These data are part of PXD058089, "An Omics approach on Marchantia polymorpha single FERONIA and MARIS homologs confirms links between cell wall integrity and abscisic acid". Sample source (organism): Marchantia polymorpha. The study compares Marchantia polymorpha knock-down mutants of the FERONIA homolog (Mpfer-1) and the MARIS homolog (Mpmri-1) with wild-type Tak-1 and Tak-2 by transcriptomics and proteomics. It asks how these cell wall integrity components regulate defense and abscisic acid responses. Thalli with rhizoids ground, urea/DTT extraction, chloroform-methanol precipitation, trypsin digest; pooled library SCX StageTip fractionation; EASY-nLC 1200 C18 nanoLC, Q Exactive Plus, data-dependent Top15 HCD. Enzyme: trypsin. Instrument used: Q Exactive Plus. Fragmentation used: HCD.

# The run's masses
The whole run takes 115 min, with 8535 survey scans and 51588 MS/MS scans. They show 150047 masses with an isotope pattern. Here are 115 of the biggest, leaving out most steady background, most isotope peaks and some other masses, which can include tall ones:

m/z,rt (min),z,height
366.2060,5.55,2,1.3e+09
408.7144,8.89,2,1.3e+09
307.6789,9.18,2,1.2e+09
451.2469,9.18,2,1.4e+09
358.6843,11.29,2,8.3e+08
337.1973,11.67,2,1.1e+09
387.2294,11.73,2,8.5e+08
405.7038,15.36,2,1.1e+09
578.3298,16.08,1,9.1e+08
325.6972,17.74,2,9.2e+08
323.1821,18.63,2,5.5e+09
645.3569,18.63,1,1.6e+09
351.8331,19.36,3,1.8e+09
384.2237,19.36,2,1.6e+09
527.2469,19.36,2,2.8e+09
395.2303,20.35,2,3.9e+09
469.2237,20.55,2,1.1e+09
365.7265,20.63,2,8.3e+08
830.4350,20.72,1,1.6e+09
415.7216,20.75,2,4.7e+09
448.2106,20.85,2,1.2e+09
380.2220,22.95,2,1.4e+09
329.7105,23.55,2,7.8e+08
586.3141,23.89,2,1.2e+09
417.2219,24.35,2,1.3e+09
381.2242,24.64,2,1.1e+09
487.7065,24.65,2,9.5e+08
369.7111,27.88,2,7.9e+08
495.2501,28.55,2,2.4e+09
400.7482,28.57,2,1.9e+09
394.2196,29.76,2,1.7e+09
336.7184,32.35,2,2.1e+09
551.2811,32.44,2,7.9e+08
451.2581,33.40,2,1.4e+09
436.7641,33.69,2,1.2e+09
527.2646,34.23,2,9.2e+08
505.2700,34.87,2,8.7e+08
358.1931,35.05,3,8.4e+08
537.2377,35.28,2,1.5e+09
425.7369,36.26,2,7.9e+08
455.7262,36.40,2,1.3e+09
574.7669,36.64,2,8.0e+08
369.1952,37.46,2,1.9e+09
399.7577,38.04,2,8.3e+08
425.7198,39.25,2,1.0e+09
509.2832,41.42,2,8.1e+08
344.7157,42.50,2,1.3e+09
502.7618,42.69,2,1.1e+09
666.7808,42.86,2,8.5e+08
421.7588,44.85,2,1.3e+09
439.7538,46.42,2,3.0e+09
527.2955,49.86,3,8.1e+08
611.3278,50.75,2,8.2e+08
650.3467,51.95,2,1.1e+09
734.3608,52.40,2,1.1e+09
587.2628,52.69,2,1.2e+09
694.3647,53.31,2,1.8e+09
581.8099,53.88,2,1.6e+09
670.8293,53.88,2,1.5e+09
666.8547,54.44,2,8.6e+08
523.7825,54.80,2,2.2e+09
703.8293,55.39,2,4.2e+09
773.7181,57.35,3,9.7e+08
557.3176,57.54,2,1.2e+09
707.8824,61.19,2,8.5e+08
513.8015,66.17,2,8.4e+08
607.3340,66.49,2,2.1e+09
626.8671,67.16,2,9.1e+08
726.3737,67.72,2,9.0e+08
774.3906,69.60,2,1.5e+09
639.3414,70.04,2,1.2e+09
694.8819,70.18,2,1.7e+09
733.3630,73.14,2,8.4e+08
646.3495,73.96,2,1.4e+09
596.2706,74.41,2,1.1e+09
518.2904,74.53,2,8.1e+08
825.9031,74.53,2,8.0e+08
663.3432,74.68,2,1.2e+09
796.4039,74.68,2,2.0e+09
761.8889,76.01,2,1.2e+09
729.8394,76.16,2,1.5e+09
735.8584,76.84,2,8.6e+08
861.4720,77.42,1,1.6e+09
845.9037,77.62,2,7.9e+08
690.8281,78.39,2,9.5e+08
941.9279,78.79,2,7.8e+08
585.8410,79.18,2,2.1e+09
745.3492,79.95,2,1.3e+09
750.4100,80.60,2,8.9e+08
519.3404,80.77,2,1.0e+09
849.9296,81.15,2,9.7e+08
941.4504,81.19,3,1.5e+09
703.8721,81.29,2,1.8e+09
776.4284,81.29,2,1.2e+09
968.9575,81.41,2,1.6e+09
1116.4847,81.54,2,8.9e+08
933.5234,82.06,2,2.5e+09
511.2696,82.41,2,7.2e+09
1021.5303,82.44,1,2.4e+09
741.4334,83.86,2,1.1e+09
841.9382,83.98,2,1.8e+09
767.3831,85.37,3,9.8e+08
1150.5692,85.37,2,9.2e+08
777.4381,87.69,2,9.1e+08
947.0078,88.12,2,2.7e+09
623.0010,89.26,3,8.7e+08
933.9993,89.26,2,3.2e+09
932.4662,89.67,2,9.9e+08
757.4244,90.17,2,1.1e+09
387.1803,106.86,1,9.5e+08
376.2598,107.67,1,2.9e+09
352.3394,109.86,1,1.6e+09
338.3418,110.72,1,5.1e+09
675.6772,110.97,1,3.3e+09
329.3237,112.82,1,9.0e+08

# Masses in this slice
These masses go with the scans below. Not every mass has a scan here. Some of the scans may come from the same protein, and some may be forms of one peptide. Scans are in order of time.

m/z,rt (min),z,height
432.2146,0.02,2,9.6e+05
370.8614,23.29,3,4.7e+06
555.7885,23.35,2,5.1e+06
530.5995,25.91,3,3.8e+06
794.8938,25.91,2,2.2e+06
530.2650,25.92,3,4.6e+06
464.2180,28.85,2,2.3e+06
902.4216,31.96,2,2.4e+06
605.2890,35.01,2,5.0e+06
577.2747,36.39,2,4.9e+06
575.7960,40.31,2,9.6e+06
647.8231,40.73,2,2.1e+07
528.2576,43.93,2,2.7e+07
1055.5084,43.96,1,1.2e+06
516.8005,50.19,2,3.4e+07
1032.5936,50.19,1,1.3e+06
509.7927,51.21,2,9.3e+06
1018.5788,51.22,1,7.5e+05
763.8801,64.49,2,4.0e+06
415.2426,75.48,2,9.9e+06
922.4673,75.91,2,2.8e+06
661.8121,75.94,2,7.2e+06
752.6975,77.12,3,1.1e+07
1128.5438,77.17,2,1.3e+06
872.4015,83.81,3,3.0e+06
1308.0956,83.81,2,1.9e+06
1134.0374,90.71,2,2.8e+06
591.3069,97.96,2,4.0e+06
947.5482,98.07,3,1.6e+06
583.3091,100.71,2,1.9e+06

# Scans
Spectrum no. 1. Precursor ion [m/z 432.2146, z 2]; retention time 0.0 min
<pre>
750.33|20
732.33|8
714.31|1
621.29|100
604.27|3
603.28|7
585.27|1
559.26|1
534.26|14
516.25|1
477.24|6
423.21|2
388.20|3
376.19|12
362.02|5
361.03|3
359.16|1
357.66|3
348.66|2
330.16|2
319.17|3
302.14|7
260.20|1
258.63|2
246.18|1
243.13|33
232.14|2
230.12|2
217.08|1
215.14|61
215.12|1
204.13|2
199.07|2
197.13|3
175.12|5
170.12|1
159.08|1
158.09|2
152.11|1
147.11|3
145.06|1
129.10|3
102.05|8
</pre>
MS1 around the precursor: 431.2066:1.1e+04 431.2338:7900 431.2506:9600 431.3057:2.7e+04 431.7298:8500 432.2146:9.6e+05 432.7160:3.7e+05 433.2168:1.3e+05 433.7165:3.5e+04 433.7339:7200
Interpretation: LESGTGSGR (prob. 99%)
Assigned peaks: y1 = 175.12 | y2 = 232.14 | y3 = 319.17 | y4 = 376.19 | y5 = 477.24 | y6 = 534.26 | y7 = 621.29 | y8 = 750.33 | b2 = 243.13 | b3 = 330.16 | y1-NH3 = 158.09 | y3-NH3 = 302.14 | y4-NH3 = 359.16 | y5-H2O^2+ = 230.12 | y6-H2O = 516.25 | y6-H2O^2+ = 258.63 | y7-H2O = 603.28 | y7-NH3 = 604.27 | y8-H2O = 732.33 | a2 = 215.14 | parent-H2O^2+ = 423.21 | int SG = 145.06 | int GT = 159.08 | int ES-H2O = 199.07 | int ES = 217.08 | imm. E = 102.05

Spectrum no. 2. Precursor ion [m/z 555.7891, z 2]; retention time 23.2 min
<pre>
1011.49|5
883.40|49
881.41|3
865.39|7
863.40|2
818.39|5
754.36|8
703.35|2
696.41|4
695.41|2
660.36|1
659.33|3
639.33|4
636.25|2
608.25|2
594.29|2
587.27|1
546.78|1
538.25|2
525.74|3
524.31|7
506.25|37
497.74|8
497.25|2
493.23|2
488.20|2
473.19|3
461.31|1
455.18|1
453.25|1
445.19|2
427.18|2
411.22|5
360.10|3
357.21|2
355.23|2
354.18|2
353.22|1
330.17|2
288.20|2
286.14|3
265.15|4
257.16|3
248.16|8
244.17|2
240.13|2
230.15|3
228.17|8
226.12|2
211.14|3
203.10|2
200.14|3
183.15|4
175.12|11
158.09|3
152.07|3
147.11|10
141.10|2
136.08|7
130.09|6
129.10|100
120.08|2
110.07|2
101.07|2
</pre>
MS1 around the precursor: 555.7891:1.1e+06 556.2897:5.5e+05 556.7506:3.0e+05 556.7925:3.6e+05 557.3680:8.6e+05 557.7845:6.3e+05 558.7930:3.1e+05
Interpretation: VKEDDLYTK (prob. 99%)
Assigned peaks: y1 = 147.11 | y2 = 248.16 | y3 = 411.22 | y4 = 524.31 | y5 = 639.33 | y6 = 754.36 | y7 = 883.40 | y8 = 1011.49 | y8^2+ = 506.25 | b2 = 228.17 | b3 = 357.21 | b5 = 587.27 | y1-H2O = 129.10 | y1-NH3 = 130.09 | y2-H2O = 230.15 | y7-H2O = 865.39 | y8-NH3^2+ = 497.74 | b2-NH3 = 211.14 | parent-H2O^2+ = 546.78 | int EDD = 360.10 | int EDDL = 473.19 | int KEDD = 488.20 | int DLYT = 493.23 | imm. Y = 136.08

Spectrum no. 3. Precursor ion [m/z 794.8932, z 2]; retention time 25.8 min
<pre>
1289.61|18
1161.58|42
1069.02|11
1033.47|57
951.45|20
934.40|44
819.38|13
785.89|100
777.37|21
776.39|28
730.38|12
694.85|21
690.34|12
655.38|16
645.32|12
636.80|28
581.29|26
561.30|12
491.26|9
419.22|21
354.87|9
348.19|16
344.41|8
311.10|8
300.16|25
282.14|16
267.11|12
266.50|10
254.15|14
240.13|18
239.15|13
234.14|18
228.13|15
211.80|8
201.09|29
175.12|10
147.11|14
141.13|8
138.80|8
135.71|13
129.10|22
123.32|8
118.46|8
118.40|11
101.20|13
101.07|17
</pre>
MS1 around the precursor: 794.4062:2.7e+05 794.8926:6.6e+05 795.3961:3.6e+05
Interpretation: EAVQKVDEEAAANSK (prob. 99%)
Assigned peaks: y1 = 147.11 | y2 = 234.14 | y3 = 348.19 | y4 = 419.22 | y6 = 561.30 | y7 = 690.34 | y8 = 819.38 | y9 = 934.40 | y10 = 1033.47 | y11 = 1161.58 | y11^2+ = 581.29 | y12 = 1289.61 | y12^2+ = 645.32 | y13^2+ = 694.85 | b2 = 201.09 | b3 = 300.16 | b6 = 655.38 | y1-H2O = 129.10 | y12-NH3^2+ = 636.80 | b3-H2O = 282.14 | parent-H2O^2+ = 785.89 | int VQ = 228.13 | imm. Q = 101.07

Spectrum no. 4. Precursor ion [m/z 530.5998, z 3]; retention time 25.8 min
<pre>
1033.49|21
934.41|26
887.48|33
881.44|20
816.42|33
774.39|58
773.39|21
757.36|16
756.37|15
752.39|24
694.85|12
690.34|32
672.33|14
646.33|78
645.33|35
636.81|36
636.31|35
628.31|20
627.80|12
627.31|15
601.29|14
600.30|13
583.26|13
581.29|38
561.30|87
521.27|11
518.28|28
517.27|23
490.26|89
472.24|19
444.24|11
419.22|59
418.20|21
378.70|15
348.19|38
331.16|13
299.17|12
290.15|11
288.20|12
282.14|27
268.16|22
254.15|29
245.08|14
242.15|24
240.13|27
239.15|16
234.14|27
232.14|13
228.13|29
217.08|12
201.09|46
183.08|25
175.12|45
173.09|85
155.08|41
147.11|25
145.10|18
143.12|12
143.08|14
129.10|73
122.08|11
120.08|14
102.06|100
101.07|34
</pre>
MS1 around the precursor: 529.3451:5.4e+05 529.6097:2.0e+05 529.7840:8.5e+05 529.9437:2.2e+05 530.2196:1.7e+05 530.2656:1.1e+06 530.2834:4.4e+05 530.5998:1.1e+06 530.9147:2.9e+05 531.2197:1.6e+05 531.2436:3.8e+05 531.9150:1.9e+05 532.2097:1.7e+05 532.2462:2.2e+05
Interpretation: EAVQKVDEEAAANSK with an M+1 precursor (prob. 99%)
Assigned peaks: y1 = 147.11 | y2 = 234.14 | y3 = 348.19 | y4 = 419.22 | y5 = 490.26 | y6 = 561.30 | y7 = 690.34 | y9 = 934.41 | y10 = 1033.49 | y11^2+ = 581.29 | y13^2+ = 694.85 | b2 = 201.09 | y1-H2O = 129.10 | y3-NH3 = 331.16 | y5-H2O = 472.24 | y7-H2O = 672.33 | y12-H2O^2+ = 636.31 | y12-NH3^2+ = 636.81 | b2-H2O = 183.08 | b3-H2O = 282.14 | b7-H2O = 752.39 | b8-H2O = 881.44 | a1 = 102.06 | a2 = 173.09 | int AA = 143.08 | int DE-CO = 217.08 | int VQ = 228.13 | int DE = 245.08 | int AVQ = 299.17 | imm. Q = 101.07

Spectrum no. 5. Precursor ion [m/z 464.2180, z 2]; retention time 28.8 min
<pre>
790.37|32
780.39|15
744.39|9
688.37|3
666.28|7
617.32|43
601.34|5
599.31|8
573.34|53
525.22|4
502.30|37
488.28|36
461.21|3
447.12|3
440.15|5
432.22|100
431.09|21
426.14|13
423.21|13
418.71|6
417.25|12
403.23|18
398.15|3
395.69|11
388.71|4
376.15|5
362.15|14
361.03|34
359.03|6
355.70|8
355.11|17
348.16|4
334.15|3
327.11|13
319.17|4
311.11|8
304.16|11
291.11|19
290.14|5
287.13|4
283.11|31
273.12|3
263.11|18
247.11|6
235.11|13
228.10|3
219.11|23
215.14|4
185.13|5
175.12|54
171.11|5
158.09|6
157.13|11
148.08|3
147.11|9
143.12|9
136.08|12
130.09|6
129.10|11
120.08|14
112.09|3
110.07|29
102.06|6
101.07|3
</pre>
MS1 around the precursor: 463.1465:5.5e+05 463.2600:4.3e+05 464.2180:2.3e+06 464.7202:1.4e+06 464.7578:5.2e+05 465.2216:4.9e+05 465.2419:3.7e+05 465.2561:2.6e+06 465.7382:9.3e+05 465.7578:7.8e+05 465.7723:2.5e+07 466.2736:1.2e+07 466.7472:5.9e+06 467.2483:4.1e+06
Interpretation: M[+15.9949]YEALER (prob. 99%)
Assigned peaks: y1 = 175.12 | y2 = 304.16 | y3 = 417.25 | y4 = 488.28 | y5 = 617.32 | y6 = 780.39 | b2 = 311.11 | b3 = 440.15 | y1-NH3 = 158.09 | y2-NH3 = 287.13 | y5-H2O = 599.31 | b2-CH4SO = 247.11 | b3-CH4SO = 376.15 | a2 = 283.11 | parent-CH4SO^2+ = 432.22 | imm. E = 102.06 | imm. R-NH3 = 112.09 | imm. Y = 136.08

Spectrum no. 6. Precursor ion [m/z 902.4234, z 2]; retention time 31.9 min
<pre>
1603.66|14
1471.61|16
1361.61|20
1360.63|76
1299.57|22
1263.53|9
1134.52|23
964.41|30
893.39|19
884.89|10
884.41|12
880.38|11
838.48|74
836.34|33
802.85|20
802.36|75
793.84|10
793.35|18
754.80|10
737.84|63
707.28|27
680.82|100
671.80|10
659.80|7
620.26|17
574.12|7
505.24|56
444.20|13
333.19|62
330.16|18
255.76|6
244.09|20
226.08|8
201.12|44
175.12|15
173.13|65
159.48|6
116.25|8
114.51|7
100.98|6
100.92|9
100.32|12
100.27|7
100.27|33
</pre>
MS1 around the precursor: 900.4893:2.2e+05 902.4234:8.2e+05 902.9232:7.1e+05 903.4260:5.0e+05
Interpretation: TVENPEGLKESN[+0.9840]GDGTR (prob. 99%)
Assigned peaks: y1 = 175.12 | y3 = 333.19 | y5 = 505.24 | y6 = 620.26 | y7 = 707.28 | y8 = 836.34 | y11 = 1134.52 | y13 = 1360.63 | y13^2+ = 680.82 | y14^2+ = 737.84 | y15^2+ = 802.36 | b2 = 201.12 | b3 = 330.16 | b4 = 444.20 | y15-H2O^2+ = 793.35 | y15-NH3^2+ = 793.84 | a2 = 173.13 | int EN-H2O = 226.08 | int EN = 244.09

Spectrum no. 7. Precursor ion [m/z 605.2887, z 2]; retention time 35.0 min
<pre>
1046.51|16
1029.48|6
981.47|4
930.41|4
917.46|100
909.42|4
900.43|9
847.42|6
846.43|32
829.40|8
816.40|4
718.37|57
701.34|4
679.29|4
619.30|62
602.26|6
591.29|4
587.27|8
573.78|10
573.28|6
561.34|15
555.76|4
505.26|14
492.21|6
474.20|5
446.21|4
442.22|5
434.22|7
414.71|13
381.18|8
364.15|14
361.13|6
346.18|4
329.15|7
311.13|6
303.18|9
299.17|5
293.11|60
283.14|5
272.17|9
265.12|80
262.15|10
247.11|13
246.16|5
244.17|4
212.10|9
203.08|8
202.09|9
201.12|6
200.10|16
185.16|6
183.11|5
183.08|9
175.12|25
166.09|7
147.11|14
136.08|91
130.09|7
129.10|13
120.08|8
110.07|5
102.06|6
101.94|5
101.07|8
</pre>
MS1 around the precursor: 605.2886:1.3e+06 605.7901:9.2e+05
Interpretation: YEAQVNAMQR (prob. 99%)
Assigned peaks: y1 = 175.12 | y2 = 303.18 | y3 = 434.22 | y4 = 505.26 | y5 = 619.30 | y6 = 718.37 | y7 = 846.43 | y8 = 917.46 | y9 = 1046.51 | b2 = 293.11 | b3 = 364.15 | b4 = 492.21 | y5-NH3 = 602.26 | y6-NH3 = 701.34 | y7-NH3 = 829.40 | y8-NH3 = 900.43 | y9-NH3 = 1029.48 | b4-H2O = 474.20 | a2 = 265.12 | int AQ = 200.10 | int AM = 203.08 | int AQV = 299.17 | int EAQ-H2O = 311.13 | int EAQ = 329.15 | imm. Q = 101.07 | imm. E = 102.06 | imm. Y = 136.08

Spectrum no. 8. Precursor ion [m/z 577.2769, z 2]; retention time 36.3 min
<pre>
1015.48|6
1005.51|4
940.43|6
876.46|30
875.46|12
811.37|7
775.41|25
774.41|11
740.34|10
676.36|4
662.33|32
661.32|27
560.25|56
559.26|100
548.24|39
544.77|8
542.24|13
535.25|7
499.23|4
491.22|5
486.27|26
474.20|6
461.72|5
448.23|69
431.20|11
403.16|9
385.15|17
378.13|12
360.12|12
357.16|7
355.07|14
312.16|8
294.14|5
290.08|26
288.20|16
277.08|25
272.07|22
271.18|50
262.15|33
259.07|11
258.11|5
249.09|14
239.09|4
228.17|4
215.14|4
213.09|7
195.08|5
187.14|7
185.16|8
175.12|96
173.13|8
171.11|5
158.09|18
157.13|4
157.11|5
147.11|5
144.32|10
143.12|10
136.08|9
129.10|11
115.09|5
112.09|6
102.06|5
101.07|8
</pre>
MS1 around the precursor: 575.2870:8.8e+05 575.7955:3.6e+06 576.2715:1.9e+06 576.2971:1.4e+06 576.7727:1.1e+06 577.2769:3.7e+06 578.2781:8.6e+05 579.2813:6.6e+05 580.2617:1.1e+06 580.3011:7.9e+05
Interpretation: M[+15.9949]ETLLGNDSR with an M+2 precursor (prob. 99%)
Assigned peaks: y1 = 175.12 | y2 = 262.15 | y5 = 548.24 | y7 = 774.41 | y8 = 875.46 | b2 = 277.08 | b3 = 378.13 | b4 = 491.22 | b6 = 661.32 | y1-H2O = 157.11 | y1-NH3 = 158.09 | b2-CH4SO = 213.09 | b2-H2O = 259.07 | b3-H2O = 360.12 | a2 = 249.09 | imm. E = 102.06 | imm. R-NH3 = 112.09 | b6 M+1 = 662.33 | y7 M+1 = 775.41 | y8 M+1 = 876.46

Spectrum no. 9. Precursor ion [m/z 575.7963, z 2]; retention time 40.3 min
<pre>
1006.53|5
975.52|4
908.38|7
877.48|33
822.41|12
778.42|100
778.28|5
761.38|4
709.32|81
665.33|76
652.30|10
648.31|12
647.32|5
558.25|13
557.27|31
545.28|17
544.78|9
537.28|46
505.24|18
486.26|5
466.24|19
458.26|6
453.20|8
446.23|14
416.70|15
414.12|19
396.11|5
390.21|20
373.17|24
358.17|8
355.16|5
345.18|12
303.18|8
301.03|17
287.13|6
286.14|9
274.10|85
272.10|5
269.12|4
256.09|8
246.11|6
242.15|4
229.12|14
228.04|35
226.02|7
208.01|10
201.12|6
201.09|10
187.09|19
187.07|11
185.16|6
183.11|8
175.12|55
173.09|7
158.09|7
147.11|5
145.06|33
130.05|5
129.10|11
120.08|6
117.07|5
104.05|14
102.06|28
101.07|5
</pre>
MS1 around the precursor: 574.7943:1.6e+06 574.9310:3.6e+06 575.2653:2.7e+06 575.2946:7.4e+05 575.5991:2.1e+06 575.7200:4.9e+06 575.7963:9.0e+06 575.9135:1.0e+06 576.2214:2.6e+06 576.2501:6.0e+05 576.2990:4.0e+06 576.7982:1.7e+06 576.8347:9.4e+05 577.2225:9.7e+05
Interpretation: SGEVLQAYQR (prob. 99%)
Assigned peaks: y1 = 175.12 | y2 = 303.18 | y3 = 466.24 | y4 = 537.28 | y5 = 665.33 | y6 = 778.42 | y7 = 877.48 | y8 = 1006.53 | b2 = 145.06 | b3 = 274.10 | b4 = 373.17 | b5 = 486.26 | y1-NH3 = 158.09 | y5-NH3 = 648.31 | b3-H2O = 256.09 | b4-H2O = 355.16 | a2 = 117.07 | a3 = 246.11 | a4 = 345.18 | a5 = 458.26 | int GE = 187.07 | int EV-CO = 201.12 | int EV = 229.12 | int LQ = 242.15 | int GEV = 286.14 | imm. Q = 101.07 | imm. E = 102.06

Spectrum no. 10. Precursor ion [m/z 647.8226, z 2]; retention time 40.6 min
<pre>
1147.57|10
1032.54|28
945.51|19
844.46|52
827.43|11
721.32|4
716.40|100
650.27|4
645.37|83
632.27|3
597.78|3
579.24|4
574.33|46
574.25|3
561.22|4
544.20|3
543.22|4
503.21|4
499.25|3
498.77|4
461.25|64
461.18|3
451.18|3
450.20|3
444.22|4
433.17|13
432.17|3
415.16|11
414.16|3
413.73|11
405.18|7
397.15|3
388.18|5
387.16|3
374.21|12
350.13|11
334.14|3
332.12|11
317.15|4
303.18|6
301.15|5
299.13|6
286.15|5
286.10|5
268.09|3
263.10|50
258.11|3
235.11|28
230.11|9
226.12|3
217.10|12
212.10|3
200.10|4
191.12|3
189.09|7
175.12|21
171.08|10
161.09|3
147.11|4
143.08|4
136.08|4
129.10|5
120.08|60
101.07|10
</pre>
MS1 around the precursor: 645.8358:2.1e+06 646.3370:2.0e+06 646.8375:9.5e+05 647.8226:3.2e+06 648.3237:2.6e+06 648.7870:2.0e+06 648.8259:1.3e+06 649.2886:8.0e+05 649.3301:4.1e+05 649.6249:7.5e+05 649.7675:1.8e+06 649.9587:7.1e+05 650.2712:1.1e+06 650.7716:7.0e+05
Interpretation: FDSTQAAISAQR (prob. 99%)
Assigned peaks: y1 = 175.12 | y2 = 303.18 | y3 = 374.21 | y4 = 461.25 | y5 = 574.33 | y6 = 645.37 | y7 = 716.40 | y8 = 844.46 | y9 = 945.51 | y10 = 1032.54 | y11 = 1147.57 | b2 = 263.10 | b3 = 350.13 | b4 = 451.18 | b5 = 579.24 | b6 = 650.27 | b7 = 721.32 | y2-NH3 = 286.15 | y4-NH3 = 444.22 | y8-NH3 = 827.43 | y8-H2O^2+ = 413.73 | b3-H2O = 332.12 | b4-H2O = 433.17 | b5-H2O = 561.22 | b6-H2O = 632.27 | a2 = 235.11 | int AA = 143.08 | int ST-CO = 161.09 | int ST-H2O = 171.08 | int ST = 189.09 | int QA = 200.10 | int TQ-H2O = 212.10 | int TQ = 230.11 | int STQ-H2O = 299.13 | int TQA = 301.15 | int STQ = 317.15 | int STQA = 388.18 | int DSTQ = 432.17 | imm. Q = 101.07 | imm. F = 120.08

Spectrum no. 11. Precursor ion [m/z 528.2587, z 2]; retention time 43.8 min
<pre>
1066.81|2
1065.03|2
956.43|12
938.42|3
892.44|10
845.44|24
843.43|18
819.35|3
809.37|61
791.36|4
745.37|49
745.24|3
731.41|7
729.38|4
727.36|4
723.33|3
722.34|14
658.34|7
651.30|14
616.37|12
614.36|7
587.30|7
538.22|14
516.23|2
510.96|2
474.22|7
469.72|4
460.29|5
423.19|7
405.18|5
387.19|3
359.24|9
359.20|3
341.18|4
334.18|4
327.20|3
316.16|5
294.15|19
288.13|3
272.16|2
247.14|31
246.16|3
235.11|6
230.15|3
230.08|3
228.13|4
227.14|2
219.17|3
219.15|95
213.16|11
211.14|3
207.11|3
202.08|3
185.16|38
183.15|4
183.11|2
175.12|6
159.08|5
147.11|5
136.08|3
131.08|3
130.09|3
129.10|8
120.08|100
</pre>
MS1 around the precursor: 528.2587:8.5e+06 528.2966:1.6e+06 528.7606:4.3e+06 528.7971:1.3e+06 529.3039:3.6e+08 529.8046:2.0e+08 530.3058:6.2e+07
Interpretation: VFSALDEM[+15.9949]K (prob. 99%)
Assigned peaks: y1 = 147.11 | y2 = 294.15 | y3 = 423.19 | y4 = 538.22 | y5 = 651.30 | y6 = 722.34 | y7 = 809.37 | y8 = 956.43 | b2 = 247.14 | b3 = 334.18 | y1-H2O = 129.10 | y1-NH3 = 130.09 | y2-CH4SO = 230.15 | y3-H2O = 405.18 | y4-CH4SO = 474.22 | y5-CH4SO = 587.30 | y6-CH4SO = 658.34 | y7-CH4SO = 745.37 | y7-H2O = 791.36 | y8-CH4SO = 892.44 | y8-H2O = 938.42 | y8-H2O^2+ = 469.72 | b3-H2O = 316.16 | a2 = 219.15 | int SA-CO = 131.08 | int SA = 159.08 | int FS-CO = 207.11 | int FS = 235.11 | int SAL = 272.16 | imm. F = 120.08

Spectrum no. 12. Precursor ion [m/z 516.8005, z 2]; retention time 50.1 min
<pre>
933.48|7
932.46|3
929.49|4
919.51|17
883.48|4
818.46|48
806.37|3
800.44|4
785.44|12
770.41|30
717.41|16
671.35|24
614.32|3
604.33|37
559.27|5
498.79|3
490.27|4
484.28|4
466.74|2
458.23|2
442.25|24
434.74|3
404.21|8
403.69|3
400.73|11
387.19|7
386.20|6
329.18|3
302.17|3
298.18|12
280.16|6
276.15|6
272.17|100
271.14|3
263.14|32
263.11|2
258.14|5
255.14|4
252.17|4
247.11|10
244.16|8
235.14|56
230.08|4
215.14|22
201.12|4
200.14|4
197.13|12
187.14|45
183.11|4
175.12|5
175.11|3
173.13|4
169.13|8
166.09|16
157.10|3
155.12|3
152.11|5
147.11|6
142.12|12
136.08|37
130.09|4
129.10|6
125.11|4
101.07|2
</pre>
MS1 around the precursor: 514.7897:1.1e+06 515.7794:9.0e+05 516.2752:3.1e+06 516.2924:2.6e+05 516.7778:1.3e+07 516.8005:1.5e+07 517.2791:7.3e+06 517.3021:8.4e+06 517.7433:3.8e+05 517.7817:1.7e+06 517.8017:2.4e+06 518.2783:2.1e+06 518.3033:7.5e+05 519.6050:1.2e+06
Interpretation: LTTLSLQEK (prob. 99%)
Assigned peaks: y1 = 147.11 | y2 = 276.15 | y3 = 404.21 | y5 = 604.33 | y6 = 717.41 | y7 = 818.46 | y8 = 919.51 | b2 = 215.14 | y1-H2O = 129.10 | y1-NH3 = 130.09 | y2-H2O = 258.14 | y3-H2O = 386.20 | y3-NH3 = 387.19 | y7-H2O = 800.44 | y7-H2O^2+ = 400.73 | b2-H2O = 197.13 | b3-H2O = 298.18 | a2 = 187.14 | int TLS = 302.17 | int SLQ = 329.18 | int SLQE = 458.23 | imm. Q = 101.07

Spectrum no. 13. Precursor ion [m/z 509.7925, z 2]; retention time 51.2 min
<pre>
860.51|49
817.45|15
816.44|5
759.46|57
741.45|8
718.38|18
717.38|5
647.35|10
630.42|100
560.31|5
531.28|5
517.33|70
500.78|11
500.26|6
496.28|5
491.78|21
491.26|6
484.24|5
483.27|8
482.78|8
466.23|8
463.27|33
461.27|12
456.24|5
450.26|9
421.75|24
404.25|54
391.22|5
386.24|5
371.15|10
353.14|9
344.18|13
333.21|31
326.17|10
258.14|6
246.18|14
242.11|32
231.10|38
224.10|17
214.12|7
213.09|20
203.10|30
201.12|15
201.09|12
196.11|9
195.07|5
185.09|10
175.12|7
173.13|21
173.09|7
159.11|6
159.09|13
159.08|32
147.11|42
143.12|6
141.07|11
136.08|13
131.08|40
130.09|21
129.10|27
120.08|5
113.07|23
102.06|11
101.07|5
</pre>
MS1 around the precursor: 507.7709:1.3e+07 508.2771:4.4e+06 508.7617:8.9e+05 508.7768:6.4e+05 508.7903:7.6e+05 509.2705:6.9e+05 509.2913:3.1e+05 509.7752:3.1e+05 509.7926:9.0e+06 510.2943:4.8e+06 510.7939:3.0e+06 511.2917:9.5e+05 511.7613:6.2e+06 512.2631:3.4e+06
Interpretation: GTTELIASVK (prob. 99%)
Assigned peaks: y1 = 147.11 | y2 = 246.18 | y3 = 333.21 | y4 = 404.25 | y5 = 517.33 | y6 = 630.42 | y7 = 759.46 | y8 = 860.51 | b2 = 159.08 | y1-H2O = 129.10 | y1-NH3 = 130.09 | y4-H2O = 386.24 | y7-H2O = 741.45 | y8-H2O^2+ = 421.75 | b2-H2O = 141.07 | b3-H2O = 242.11 | b4-H2O = 371.15 | b5-H2O = 484.24 | a2 = 131.08 | parent-H2O^2+ = 500.78 | int TT-H2O = 185.09 | int TT = 203.10 | int TE-H2O = 213.09 | int TE = 231.10 | int ASV = 258.14 | int TEL-H2O = 326.17 | int TEL = 344.18 | imm. E = 102.06

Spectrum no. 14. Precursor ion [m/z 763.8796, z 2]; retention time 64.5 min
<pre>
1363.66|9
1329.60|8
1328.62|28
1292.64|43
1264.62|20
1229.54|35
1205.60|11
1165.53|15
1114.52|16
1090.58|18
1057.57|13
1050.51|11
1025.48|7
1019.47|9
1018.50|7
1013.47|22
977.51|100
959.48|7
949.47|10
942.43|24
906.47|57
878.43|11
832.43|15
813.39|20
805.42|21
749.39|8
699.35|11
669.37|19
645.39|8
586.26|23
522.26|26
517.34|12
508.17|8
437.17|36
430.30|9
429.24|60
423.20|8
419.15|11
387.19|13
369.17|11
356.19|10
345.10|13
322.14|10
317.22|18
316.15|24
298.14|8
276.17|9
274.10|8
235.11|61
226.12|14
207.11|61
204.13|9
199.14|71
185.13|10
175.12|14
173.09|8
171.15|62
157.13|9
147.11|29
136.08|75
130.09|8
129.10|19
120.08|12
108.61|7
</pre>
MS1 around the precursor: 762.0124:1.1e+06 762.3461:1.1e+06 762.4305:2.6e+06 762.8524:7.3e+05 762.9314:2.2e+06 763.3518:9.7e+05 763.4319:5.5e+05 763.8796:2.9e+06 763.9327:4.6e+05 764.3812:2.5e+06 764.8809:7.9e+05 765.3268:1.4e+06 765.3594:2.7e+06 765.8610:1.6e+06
Interpretation: YASDIATC[+57.0215]QSLGIK (prob. 99%)
Assigned peaks: y1 = 147.11 | y3 = 317.22 | y4 = 430.30 | y5 = 517.34 | y6 = 645.39 | y7 = 805.42 | y8 = 906.47 | y9 = 977.51 | y10 = 1090.58 | y11 = 1205.60 | y12 = 1292.64 | b2 = 235.11 | b3 = 322.14 | b4 = 437.17 | y1-H2O = 129.10 | y1-NH3 = 130.09 | y9-H2O = 959.48 | b4-H2O = 419.15 | a2 = 207.11 | int IA-CO = 157.13 | int AT = 173.09 | int IA = 185.13 | int ASD = 274.10 | int SDI-H2O = 298.14 | int SDI = 316.15 | int ASDI = 387.19 | imm. Y = 136.08

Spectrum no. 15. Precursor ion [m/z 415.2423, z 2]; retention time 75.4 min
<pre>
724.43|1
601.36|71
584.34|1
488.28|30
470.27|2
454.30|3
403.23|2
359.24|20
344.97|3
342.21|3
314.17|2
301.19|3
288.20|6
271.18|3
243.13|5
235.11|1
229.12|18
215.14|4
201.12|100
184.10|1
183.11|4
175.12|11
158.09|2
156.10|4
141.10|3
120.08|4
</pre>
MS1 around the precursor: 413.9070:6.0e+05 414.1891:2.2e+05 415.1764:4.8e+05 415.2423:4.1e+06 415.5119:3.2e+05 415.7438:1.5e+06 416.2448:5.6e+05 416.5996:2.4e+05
Interpretation: DILEALR (prob. 99%)
Assigned peaks: y1 = 175.12 | y2 = 288.20 | y3 = 359.24 | y4 = 488.28 | y5 = 601.36 | y5^2+ = 301.19 | b2 = 229.12 | y1-NH3 = 158.09 | y2-NH3 = 271.18 | y3-NH3 = 342.21 | y4-H2O = 470.27 | y5-NH3 = 584.34 | a2 = 201.12 | int LE-CO = 215.14 | int LE = 243.13 | int LEA = 314.17

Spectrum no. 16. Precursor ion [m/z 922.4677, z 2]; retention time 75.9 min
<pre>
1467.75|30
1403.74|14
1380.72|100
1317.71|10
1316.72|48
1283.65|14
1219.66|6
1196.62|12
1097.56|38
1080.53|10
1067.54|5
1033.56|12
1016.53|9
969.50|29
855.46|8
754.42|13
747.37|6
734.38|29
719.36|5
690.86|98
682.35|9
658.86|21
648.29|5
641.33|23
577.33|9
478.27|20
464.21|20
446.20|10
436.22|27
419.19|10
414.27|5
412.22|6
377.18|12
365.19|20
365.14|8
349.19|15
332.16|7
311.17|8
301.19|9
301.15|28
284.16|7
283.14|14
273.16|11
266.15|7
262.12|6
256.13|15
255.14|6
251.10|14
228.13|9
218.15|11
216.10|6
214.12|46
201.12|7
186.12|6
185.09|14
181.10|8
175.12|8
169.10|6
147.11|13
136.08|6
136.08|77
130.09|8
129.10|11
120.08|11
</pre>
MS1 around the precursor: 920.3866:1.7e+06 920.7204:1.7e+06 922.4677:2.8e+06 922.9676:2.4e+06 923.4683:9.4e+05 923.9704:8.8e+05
Interpretation: GGVYSPSVQNTLYLM[+15.9949]AK (prob. 99%)
Assigned peaks: y1 = 147.11 | y2 = 218.15 | y3 = 365.19 | y4 = 478.27 | y5 = 641.33 | y6 = 754.42 | y7 = 855.46 | y8 = 969.50 | y9 = 1097.56 | y10 = 1196.62 | y12 = 1380.72 | y12^2+ = 690.86 | y13 = 1467.75 | y13^2+ = 734.38 | b3 = 214.12 | b4 = 377.18 | b5 = 464.21 | b7 = 648.29 | b8 = 747.37 | y1-H2O = 129.10 | y1-NH3 = 130.09 | y2-NH3 = 201.12 | y3-CH4SO = 301.19 | y4-CH4SO = 414.27 | y5-CH4SO = 577.33 | y9-CH4SO = 1033.56 | y9-NH3 = 1080.53 | y11-CH4SO = 1219.66 | y12-CH4SO = 1316.72 | y12-CH4SO^2+ = 658.86 | y12-NH3^2+ = 682.35 | b5-H2O = 446.20 | a3 = 186.12 | a4 = 349.19 | a5 = 436.22 | int SP = 185.09 | int NT = 216.10 | int VQ = 228.13 | int YS = 251.10 | int PSV-H2O = 266.15 | int PSV = 284.16 | int LM[+15.9949]A = 332.16 | int PSVQ = 412.22 | imm. Y = 136.08

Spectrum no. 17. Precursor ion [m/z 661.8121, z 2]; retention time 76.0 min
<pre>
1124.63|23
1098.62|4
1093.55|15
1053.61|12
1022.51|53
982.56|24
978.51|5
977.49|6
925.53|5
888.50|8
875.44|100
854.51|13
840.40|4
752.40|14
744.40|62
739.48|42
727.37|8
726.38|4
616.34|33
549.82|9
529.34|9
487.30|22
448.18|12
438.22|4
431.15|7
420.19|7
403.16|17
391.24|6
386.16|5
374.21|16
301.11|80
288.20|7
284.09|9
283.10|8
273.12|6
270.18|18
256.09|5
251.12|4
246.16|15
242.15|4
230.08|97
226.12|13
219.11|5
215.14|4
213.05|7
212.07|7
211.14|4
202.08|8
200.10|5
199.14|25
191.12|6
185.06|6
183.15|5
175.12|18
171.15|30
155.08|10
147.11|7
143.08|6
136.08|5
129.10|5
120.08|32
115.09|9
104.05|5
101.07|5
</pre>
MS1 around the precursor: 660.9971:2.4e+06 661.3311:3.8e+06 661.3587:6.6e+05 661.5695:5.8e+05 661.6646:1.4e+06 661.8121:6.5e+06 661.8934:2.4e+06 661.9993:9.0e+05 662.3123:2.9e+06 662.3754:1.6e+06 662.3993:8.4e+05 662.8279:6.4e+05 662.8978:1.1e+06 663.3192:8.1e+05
Interpretation: DNAFMQELQAR (prob. 99%)
Assigned peaks: y1 = 175.12 | y2 = 246.16 | y3 = 374.21 | y4 = 487.30 | y5 = 616.34 | y6 = 744.40 | y7 = 875.44 | y7^2+ = 438.22 | y8 = 1022.51 | y9 = 1093.55 | b2 = 230.08 | b3 = 301.11 | b4 = 448.18 | y6-H2O = 726.38 | y6-NH3 = 727.37 | b2-H2O = 212.07 | b2-NH3 = 213.05 | b3-H2O = 283.10 | b3-NH3 = 284.09 | b4-NH3 = 431.15 | a2 = 202.08 | a3 = 273.12 | a4 = 420.19 | int AF-CO = 191.12 | int QA = 200.10 | int AF = 219.11 | int LQ = 242.15 | imm. Q = 101.07 | imm. M = 104.05 | imm. F = 120.08

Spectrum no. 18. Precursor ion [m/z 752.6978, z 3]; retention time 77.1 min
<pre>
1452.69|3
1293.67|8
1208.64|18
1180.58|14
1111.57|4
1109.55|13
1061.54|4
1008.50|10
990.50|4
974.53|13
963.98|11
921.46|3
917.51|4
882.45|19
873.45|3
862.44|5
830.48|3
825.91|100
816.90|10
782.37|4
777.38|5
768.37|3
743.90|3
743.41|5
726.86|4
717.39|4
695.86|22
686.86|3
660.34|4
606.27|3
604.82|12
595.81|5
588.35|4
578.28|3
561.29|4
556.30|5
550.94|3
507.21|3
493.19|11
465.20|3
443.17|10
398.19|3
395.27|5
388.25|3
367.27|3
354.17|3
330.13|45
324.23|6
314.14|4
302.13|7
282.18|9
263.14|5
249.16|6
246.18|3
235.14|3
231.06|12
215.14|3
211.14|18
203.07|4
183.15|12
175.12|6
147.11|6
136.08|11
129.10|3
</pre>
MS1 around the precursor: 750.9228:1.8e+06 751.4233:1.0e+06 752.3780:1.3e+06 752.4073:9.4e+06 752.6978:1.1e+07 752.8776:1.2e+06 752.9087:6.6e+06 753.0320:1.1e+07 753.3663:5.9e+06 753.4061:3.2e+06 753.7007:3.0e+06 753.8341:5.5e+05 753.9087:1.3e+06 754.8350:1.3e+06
Interpretation: DDVYLPTDEPHGSIEATLQR (prob. 99%)
Assigned peaks: y1 = 175.12 | y5 = 588.35 | y6 = 717.39 | y7 = 830.48 | y8 = 917.51 | y9 = 974.53 | y10 = 1111.57 | y11 = 1208.64 | y11^2+ = 604.82 | y13 = 1452.69 | y13^2+ = 726.86 | y14^2+ = 777.38 | y15^2+ = 825.91 | y16^2+ = 882.45 | y17^2+ = 963.98 | b2 = 231.06 | b3 = 330.13 | b4 = 493.19 | b5 = 606.27 | y11-H2O^2+ = 595.81 | y12-H2O^2+ = 660.34 | y14-H2O^2+ = 768.37 | y15-H2O^2+ = 816.90 | y16-H2O^2+ = 873.45 | a2 = 203.07 | a3 = 302.13 | a4 = 465.20 | a5 = 578.28 | int TL = 215.14 | int VY-CO = 235.14 | int VY = 263.14 | int PTD = 314.14 | imm. Y = 136.08
Further peaks fit a co-eluting peptide: LPLATSQEFEAAVK, 2+, precursor 752.41. Ions: y1 = 147.11 | b2 = 211.14 | y2 = 246.18 | b3 = 324.23 | y4 = 388.25 | b4 = 395.27 | y8 = 921.46 | y9 = 1008.50 | y10 = 1109.55 | y11 = 1180.58 | y12 = 1293.67

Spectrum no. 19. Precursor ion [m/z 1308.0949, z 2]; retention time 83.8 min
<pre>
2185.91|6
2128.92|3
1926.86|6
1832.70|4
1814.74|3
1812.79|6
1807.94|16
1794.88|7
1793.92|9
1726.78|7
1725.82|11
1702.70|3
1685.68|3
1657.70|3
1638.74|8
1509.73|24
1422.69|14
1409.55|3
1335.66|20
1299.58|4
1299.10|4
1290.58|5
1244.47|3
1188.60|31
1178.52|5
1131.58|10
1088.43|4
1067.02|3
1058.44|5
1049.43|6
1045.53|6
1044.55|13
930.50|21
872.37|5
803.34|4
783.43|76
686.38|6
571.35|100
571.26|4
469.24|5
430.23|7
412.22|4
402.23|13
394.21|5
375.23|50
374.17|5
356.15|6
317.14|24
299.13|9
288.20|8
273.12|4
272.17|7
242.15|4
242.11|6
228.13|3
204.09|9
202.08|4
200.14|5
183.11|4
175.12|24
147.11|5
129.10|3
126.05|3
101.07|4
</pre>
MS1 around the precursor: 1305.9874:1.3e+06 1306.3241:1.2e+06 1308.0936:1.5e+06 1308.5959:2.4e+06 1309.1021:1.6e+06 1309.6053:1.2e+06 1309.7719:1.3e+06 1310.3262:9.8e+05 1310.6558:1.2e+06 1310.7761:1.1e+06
Interpretation: STAGIGSDNSSESSFGSNFPDPVSLR (prob. 99%)
Assigned peaks: y1 = 175.12 | y2 = 288.20 | y3 = 375.23 | y5 = 571.35 | y6 = 686.38 | y7 = 783.43 | y8 = 930.50 | y9 = 1044.55 | y10 = 1131.58 | y11 = 1188.60 | y12 = 1335.66 | y13 = 1422.69 | y14 = 1509.73 | y18 = 1926.86 | y20 = 2128.92 | y23^2+ = 1178.52 | b4 = 317.14 | b5 = 430.23 | b18 = 1685.68 | b3-H2O = 242.11 | b4-H2O = 299.13 | b5-H2O = 412.22 | b6-H2O = 469.24 | b10-H2O = 872.37 | b12-H2O = 1088.43 | b19-H2O = 1814.74 | a5 = 402.23 | parent-H2O^2+ = 1299.10 | parent-NH3^2+ = 1299.58 | int NS = 202.08 | int GIG = 228.13 | int AGI = 242.15

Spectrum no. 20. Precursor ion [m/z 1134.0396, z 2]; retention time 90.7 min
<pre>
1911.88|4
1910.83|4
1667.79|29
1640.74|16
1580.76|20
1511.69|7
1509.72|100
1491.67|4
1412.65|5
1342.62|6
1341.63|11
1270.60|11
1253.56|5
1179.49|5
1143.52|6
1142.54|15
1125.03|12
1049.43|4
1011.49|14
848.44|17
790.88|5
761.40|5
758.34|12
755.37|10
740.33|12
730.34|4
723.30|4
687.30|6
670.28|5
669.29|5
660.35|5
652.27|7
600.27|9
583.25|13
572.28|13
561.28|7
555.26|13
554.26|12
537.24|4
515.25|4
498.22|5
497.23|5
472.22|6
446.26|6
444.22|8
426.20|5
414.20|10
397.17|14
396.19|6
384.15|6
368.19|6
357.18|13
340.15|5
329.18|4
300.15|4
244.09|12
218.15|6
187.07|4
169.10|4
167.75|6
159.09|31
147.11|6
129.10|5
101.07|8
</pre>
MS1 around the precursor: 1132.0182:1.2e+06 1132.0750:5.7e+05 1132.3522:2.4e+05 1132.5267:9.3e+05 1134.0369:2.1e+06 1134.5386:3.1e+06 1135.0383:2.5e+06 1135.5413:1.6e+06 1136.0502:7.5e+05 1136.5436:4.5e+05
Interpretation: QDLGWSAPAAQMYSTVDDLAK (prob. 99%)
Assigned peaks: y1 = 147.11 | y2 = 218.15 | y4 = 446.26 | y5 = 561.28 | y6 = 660.35 | y7 = 761.40 | y8 = 848.44 | y9 = 1011.49 | y10 = 1142.54 | y11 = 1270.60 | y12 = 1341.63 | y13 = 1412.65 | y14 = 1509.72 | y14^2+ = 755.37 | y15 = 1580.76 | y15^2+ = 790.88 | y16 = 1667.79 | b2 = 244.09 | b3 = 357.18 | b4 = 414.20 | b5 = 600.27 | b6 = 687.30 | b7 = 758.34 | y1-H2O = 129.10 | y11-NH3 = 1253.56 | b3-NH3 = 340.15 | b4-H2O = 396.19 | b4-NH3 = 397.17 | b5-NH3 = 583.25 | b6-H2O = 669.29 | b6-NH3 = 670.28 | b7-H2O = 740.33 | a1 = 101.07 | a3 = 329.18 | a5 = 572.28 | parent-H2O^2+ = 1125.03 | int AP = 169.10 | int DLA = 300.15 | int PAAQ = 368.19 | int LGWS = 444.22 | int DLGW = 472.22 | imm. W = 159.09

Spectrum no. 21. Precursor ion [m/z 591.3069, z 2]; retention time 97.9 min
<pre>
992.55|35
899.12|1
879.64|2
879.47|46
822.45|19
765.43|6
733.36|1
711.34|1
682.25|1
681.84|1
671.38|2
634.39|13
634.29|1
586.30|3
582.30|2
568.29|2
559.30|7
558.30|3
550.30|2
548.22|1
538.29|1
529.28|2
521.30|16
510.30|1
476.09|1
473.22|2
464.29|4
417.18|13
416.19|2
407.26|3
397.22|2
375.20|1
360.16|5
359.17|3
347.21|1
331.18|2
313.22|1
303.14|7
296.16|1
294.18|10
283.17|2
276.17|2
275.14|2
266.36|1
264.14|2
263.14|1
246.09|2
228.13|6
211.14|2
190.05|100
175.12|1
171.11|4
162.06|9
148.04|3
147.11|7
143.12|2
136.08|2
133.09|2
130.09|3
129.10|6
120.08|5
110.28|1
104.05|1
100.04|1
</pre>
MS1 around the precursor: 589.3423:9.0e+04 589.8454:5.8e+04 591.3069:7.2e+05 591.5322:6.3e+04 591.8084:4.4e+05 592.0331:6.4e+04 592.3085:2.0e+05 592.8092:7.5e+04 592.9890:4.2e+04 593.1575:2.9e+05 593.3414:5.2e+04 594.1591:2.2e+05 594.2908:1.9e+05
Interpretation: no confident match

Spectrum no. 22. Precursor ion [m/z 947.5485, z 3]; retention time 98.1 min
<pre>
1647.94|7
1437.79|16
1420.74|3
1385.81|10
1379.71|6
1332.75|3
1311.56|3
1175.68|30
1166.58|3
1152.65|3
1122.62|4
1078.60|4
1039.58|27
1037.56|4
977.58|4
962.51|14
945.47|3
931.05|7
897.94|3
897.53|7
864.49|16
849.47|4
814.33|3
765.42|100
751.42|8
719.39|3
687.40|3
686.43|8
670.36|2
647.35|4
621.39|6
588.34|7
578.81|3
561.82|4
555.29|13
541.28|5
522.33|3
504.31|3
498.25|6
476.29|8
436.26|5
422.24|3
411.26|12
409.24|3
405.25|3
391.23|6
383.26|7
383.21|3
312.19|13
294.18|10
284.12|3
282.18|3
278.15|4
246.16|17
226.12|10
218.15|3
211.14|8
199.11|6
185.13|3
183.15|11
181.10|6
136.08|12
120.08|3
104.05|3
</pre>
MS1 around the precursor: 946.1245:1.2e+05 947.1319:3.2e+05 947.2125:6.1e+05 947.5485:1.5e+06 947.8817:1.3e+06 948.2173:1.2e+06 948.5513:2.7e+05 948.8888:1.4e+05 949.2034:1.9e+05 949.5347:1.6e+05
Interpretation: no confident match

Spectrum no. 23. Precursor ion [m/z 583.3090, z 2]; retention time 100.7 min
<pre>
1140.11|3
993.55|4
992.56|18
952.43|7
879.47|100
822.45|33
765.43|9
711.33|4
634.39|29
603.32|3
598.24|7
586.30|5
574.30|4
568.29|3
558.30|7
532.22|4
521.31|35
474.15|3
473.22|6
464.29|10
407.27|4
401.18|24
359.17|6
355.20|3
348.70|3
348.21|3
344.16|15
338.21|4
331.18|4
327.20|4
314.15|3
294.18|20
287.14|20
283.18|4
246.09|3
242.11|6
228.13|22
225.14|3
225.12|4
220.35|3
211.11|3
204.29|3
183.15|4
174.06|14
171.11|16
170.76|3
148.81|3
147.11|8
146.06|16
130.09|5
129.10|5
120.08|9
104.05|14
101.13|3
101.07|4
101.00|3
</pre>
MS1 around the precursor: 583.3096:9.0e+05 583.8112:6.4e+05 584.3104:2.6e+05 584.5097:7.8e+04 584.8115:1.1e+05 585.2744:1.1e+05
Interpretation: unknown

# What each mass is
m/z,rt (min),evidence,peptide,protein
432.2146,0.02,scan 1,LESGTGSGR,alpha-amylase (A0A176VK92)
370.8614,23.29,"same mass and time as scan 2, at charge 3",VKEDDLYTK,alpha-amylase (A0A176VK92)
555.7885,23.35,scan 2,VKEDDLYTK,alpha-amylase (A0A176VK92)
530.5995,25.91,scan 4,EAVQKVDEEAAANSK with an M+1 precursor,BSD domain-containing protein (A0A176VDN7)
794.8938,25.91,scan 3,EAVQKVDEEAAANSK,BSD domain-containing protein (A0A176VDN7)
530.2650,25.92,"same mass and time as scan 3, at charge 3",EAVQKVDEEAAANSK,BSD domain-containing protein (A0A176VDN7)
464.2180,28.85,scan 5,M[+15.9949]YEALER,alpha-amylase (A0A176VK92)
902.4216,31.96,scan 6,TVENPEGLKESN[+0.9840]GDGTR,RRM domain-containing protein (A0A176WBZ5)
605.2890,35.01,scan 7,YEAQVNAMQR,BSD domain-containing protein (A0A176VDN7)
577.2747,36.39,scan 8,M[+15.9949]ETLLGNDSR with an M+2 precursor,alpha-amylase (A0A176VK92)
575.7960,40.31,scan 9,SGEVLQAYQR,BSD domain-containing protein (A0A176VDN7)
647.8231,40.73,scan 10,FDSTQAAISAQR,RRM domain-containing protein (A0A176WBZ5)
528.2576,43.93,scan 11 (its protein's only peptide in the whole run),VFSALDEM[+15.9949]K,Small ribosomal subunit protein bS20c (A0A176W485) (rests on one peptide)
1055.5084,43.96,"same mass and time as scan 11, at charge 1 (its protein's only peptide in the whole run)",VFSALDEM[+15.9949]K,Small ribosomal subunit protein bS20c (A0A176W485) (rests on one peptide)
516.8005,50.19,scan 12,LTTLSLQEK,alpha-amylase (A0A176VK92)
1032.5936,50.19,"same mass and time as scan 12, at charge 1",LTTLSLQEK,alpha-amylase (A0A176VK92)
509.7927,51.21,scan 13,GTTELIASVK,BSD domain-containing protein (A0A176VDN7)
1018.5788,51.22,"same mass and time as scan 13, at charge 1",GTTELIASVK,BSD domain-containing protein (A0A176VDN7)
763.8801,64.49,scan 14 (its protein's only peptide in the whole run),YASDIATC[+57.0215]QSLGIK,chitinase (A0A176W2Z9) (rests on one peptide)
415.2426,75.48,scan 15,DILEALR,alpha-amylase (A0A176VK92)
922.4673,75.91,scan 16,GGVYSPSVQNTLYLM[+15.9949]AK,Uricase (A0A176WE49)
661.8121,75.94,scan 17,DNAFMQELQAR,BSD domain-containing protein (A0A176VDN7)
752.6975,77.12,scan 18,DDVYLPTDEPHGSIEATLQR,Uricase (A0A176WE49)
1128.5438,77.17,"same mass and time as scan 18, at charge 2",DDVYLPTDEPHGSIEATLQR,Uricase (A0A176WE49)
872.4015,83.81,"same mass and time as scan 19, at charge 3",STAGIGSDNSSESSFGSNFPDPVSLR,alpha-amylase (A0A176VK92)
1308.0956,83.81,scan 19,STAGIGSDNSSESSFGSNFPDPVSLR,alpha-amylase (A0A176VK92)
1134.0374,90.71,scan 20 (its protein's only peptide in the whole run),QDLGWSAPAAQMYSTVDDLAK,Beta-lactamase-related domain-containing protein (A0A176VNE7) (rests on one peptide)
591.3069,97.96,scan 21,unknown,-
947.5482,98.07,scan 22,unknown,-
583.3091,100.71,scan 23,unknown,-

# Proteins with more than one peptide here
- Scans 1, 2, 5, 8, 12, 15 and 19: 7 peptides of alpha-amylase (AXG93_868s1480, A0A176VK92). These scans cover residues 91-116, 135-141, 300-308, 419-425, 473-482, 544-552 and 587-595 of its 1002 residues.
- Scans 3, 4, 7, 9, 13 and 17: 5 peptides of BSD domain-containing protein (AXG93_2839s1440, A0A176VDN7). These scans cover residues 123-132, 191-215, 237-246 and 283-293 of its 527 residues.
- Scans 6 and 10: 2 peptides of RRM domain-containing protein (AXG93_2121s1280, A0A176WBZ5). These scans cover residues 12-28 and 639-650 of its 680 residues.
- Scans 16 and 18: 2 peptides of Uricase (AXG93_1842s1110, A0A176WE49). These scans cover residues 222-238 and 273-292 of its 300 residues.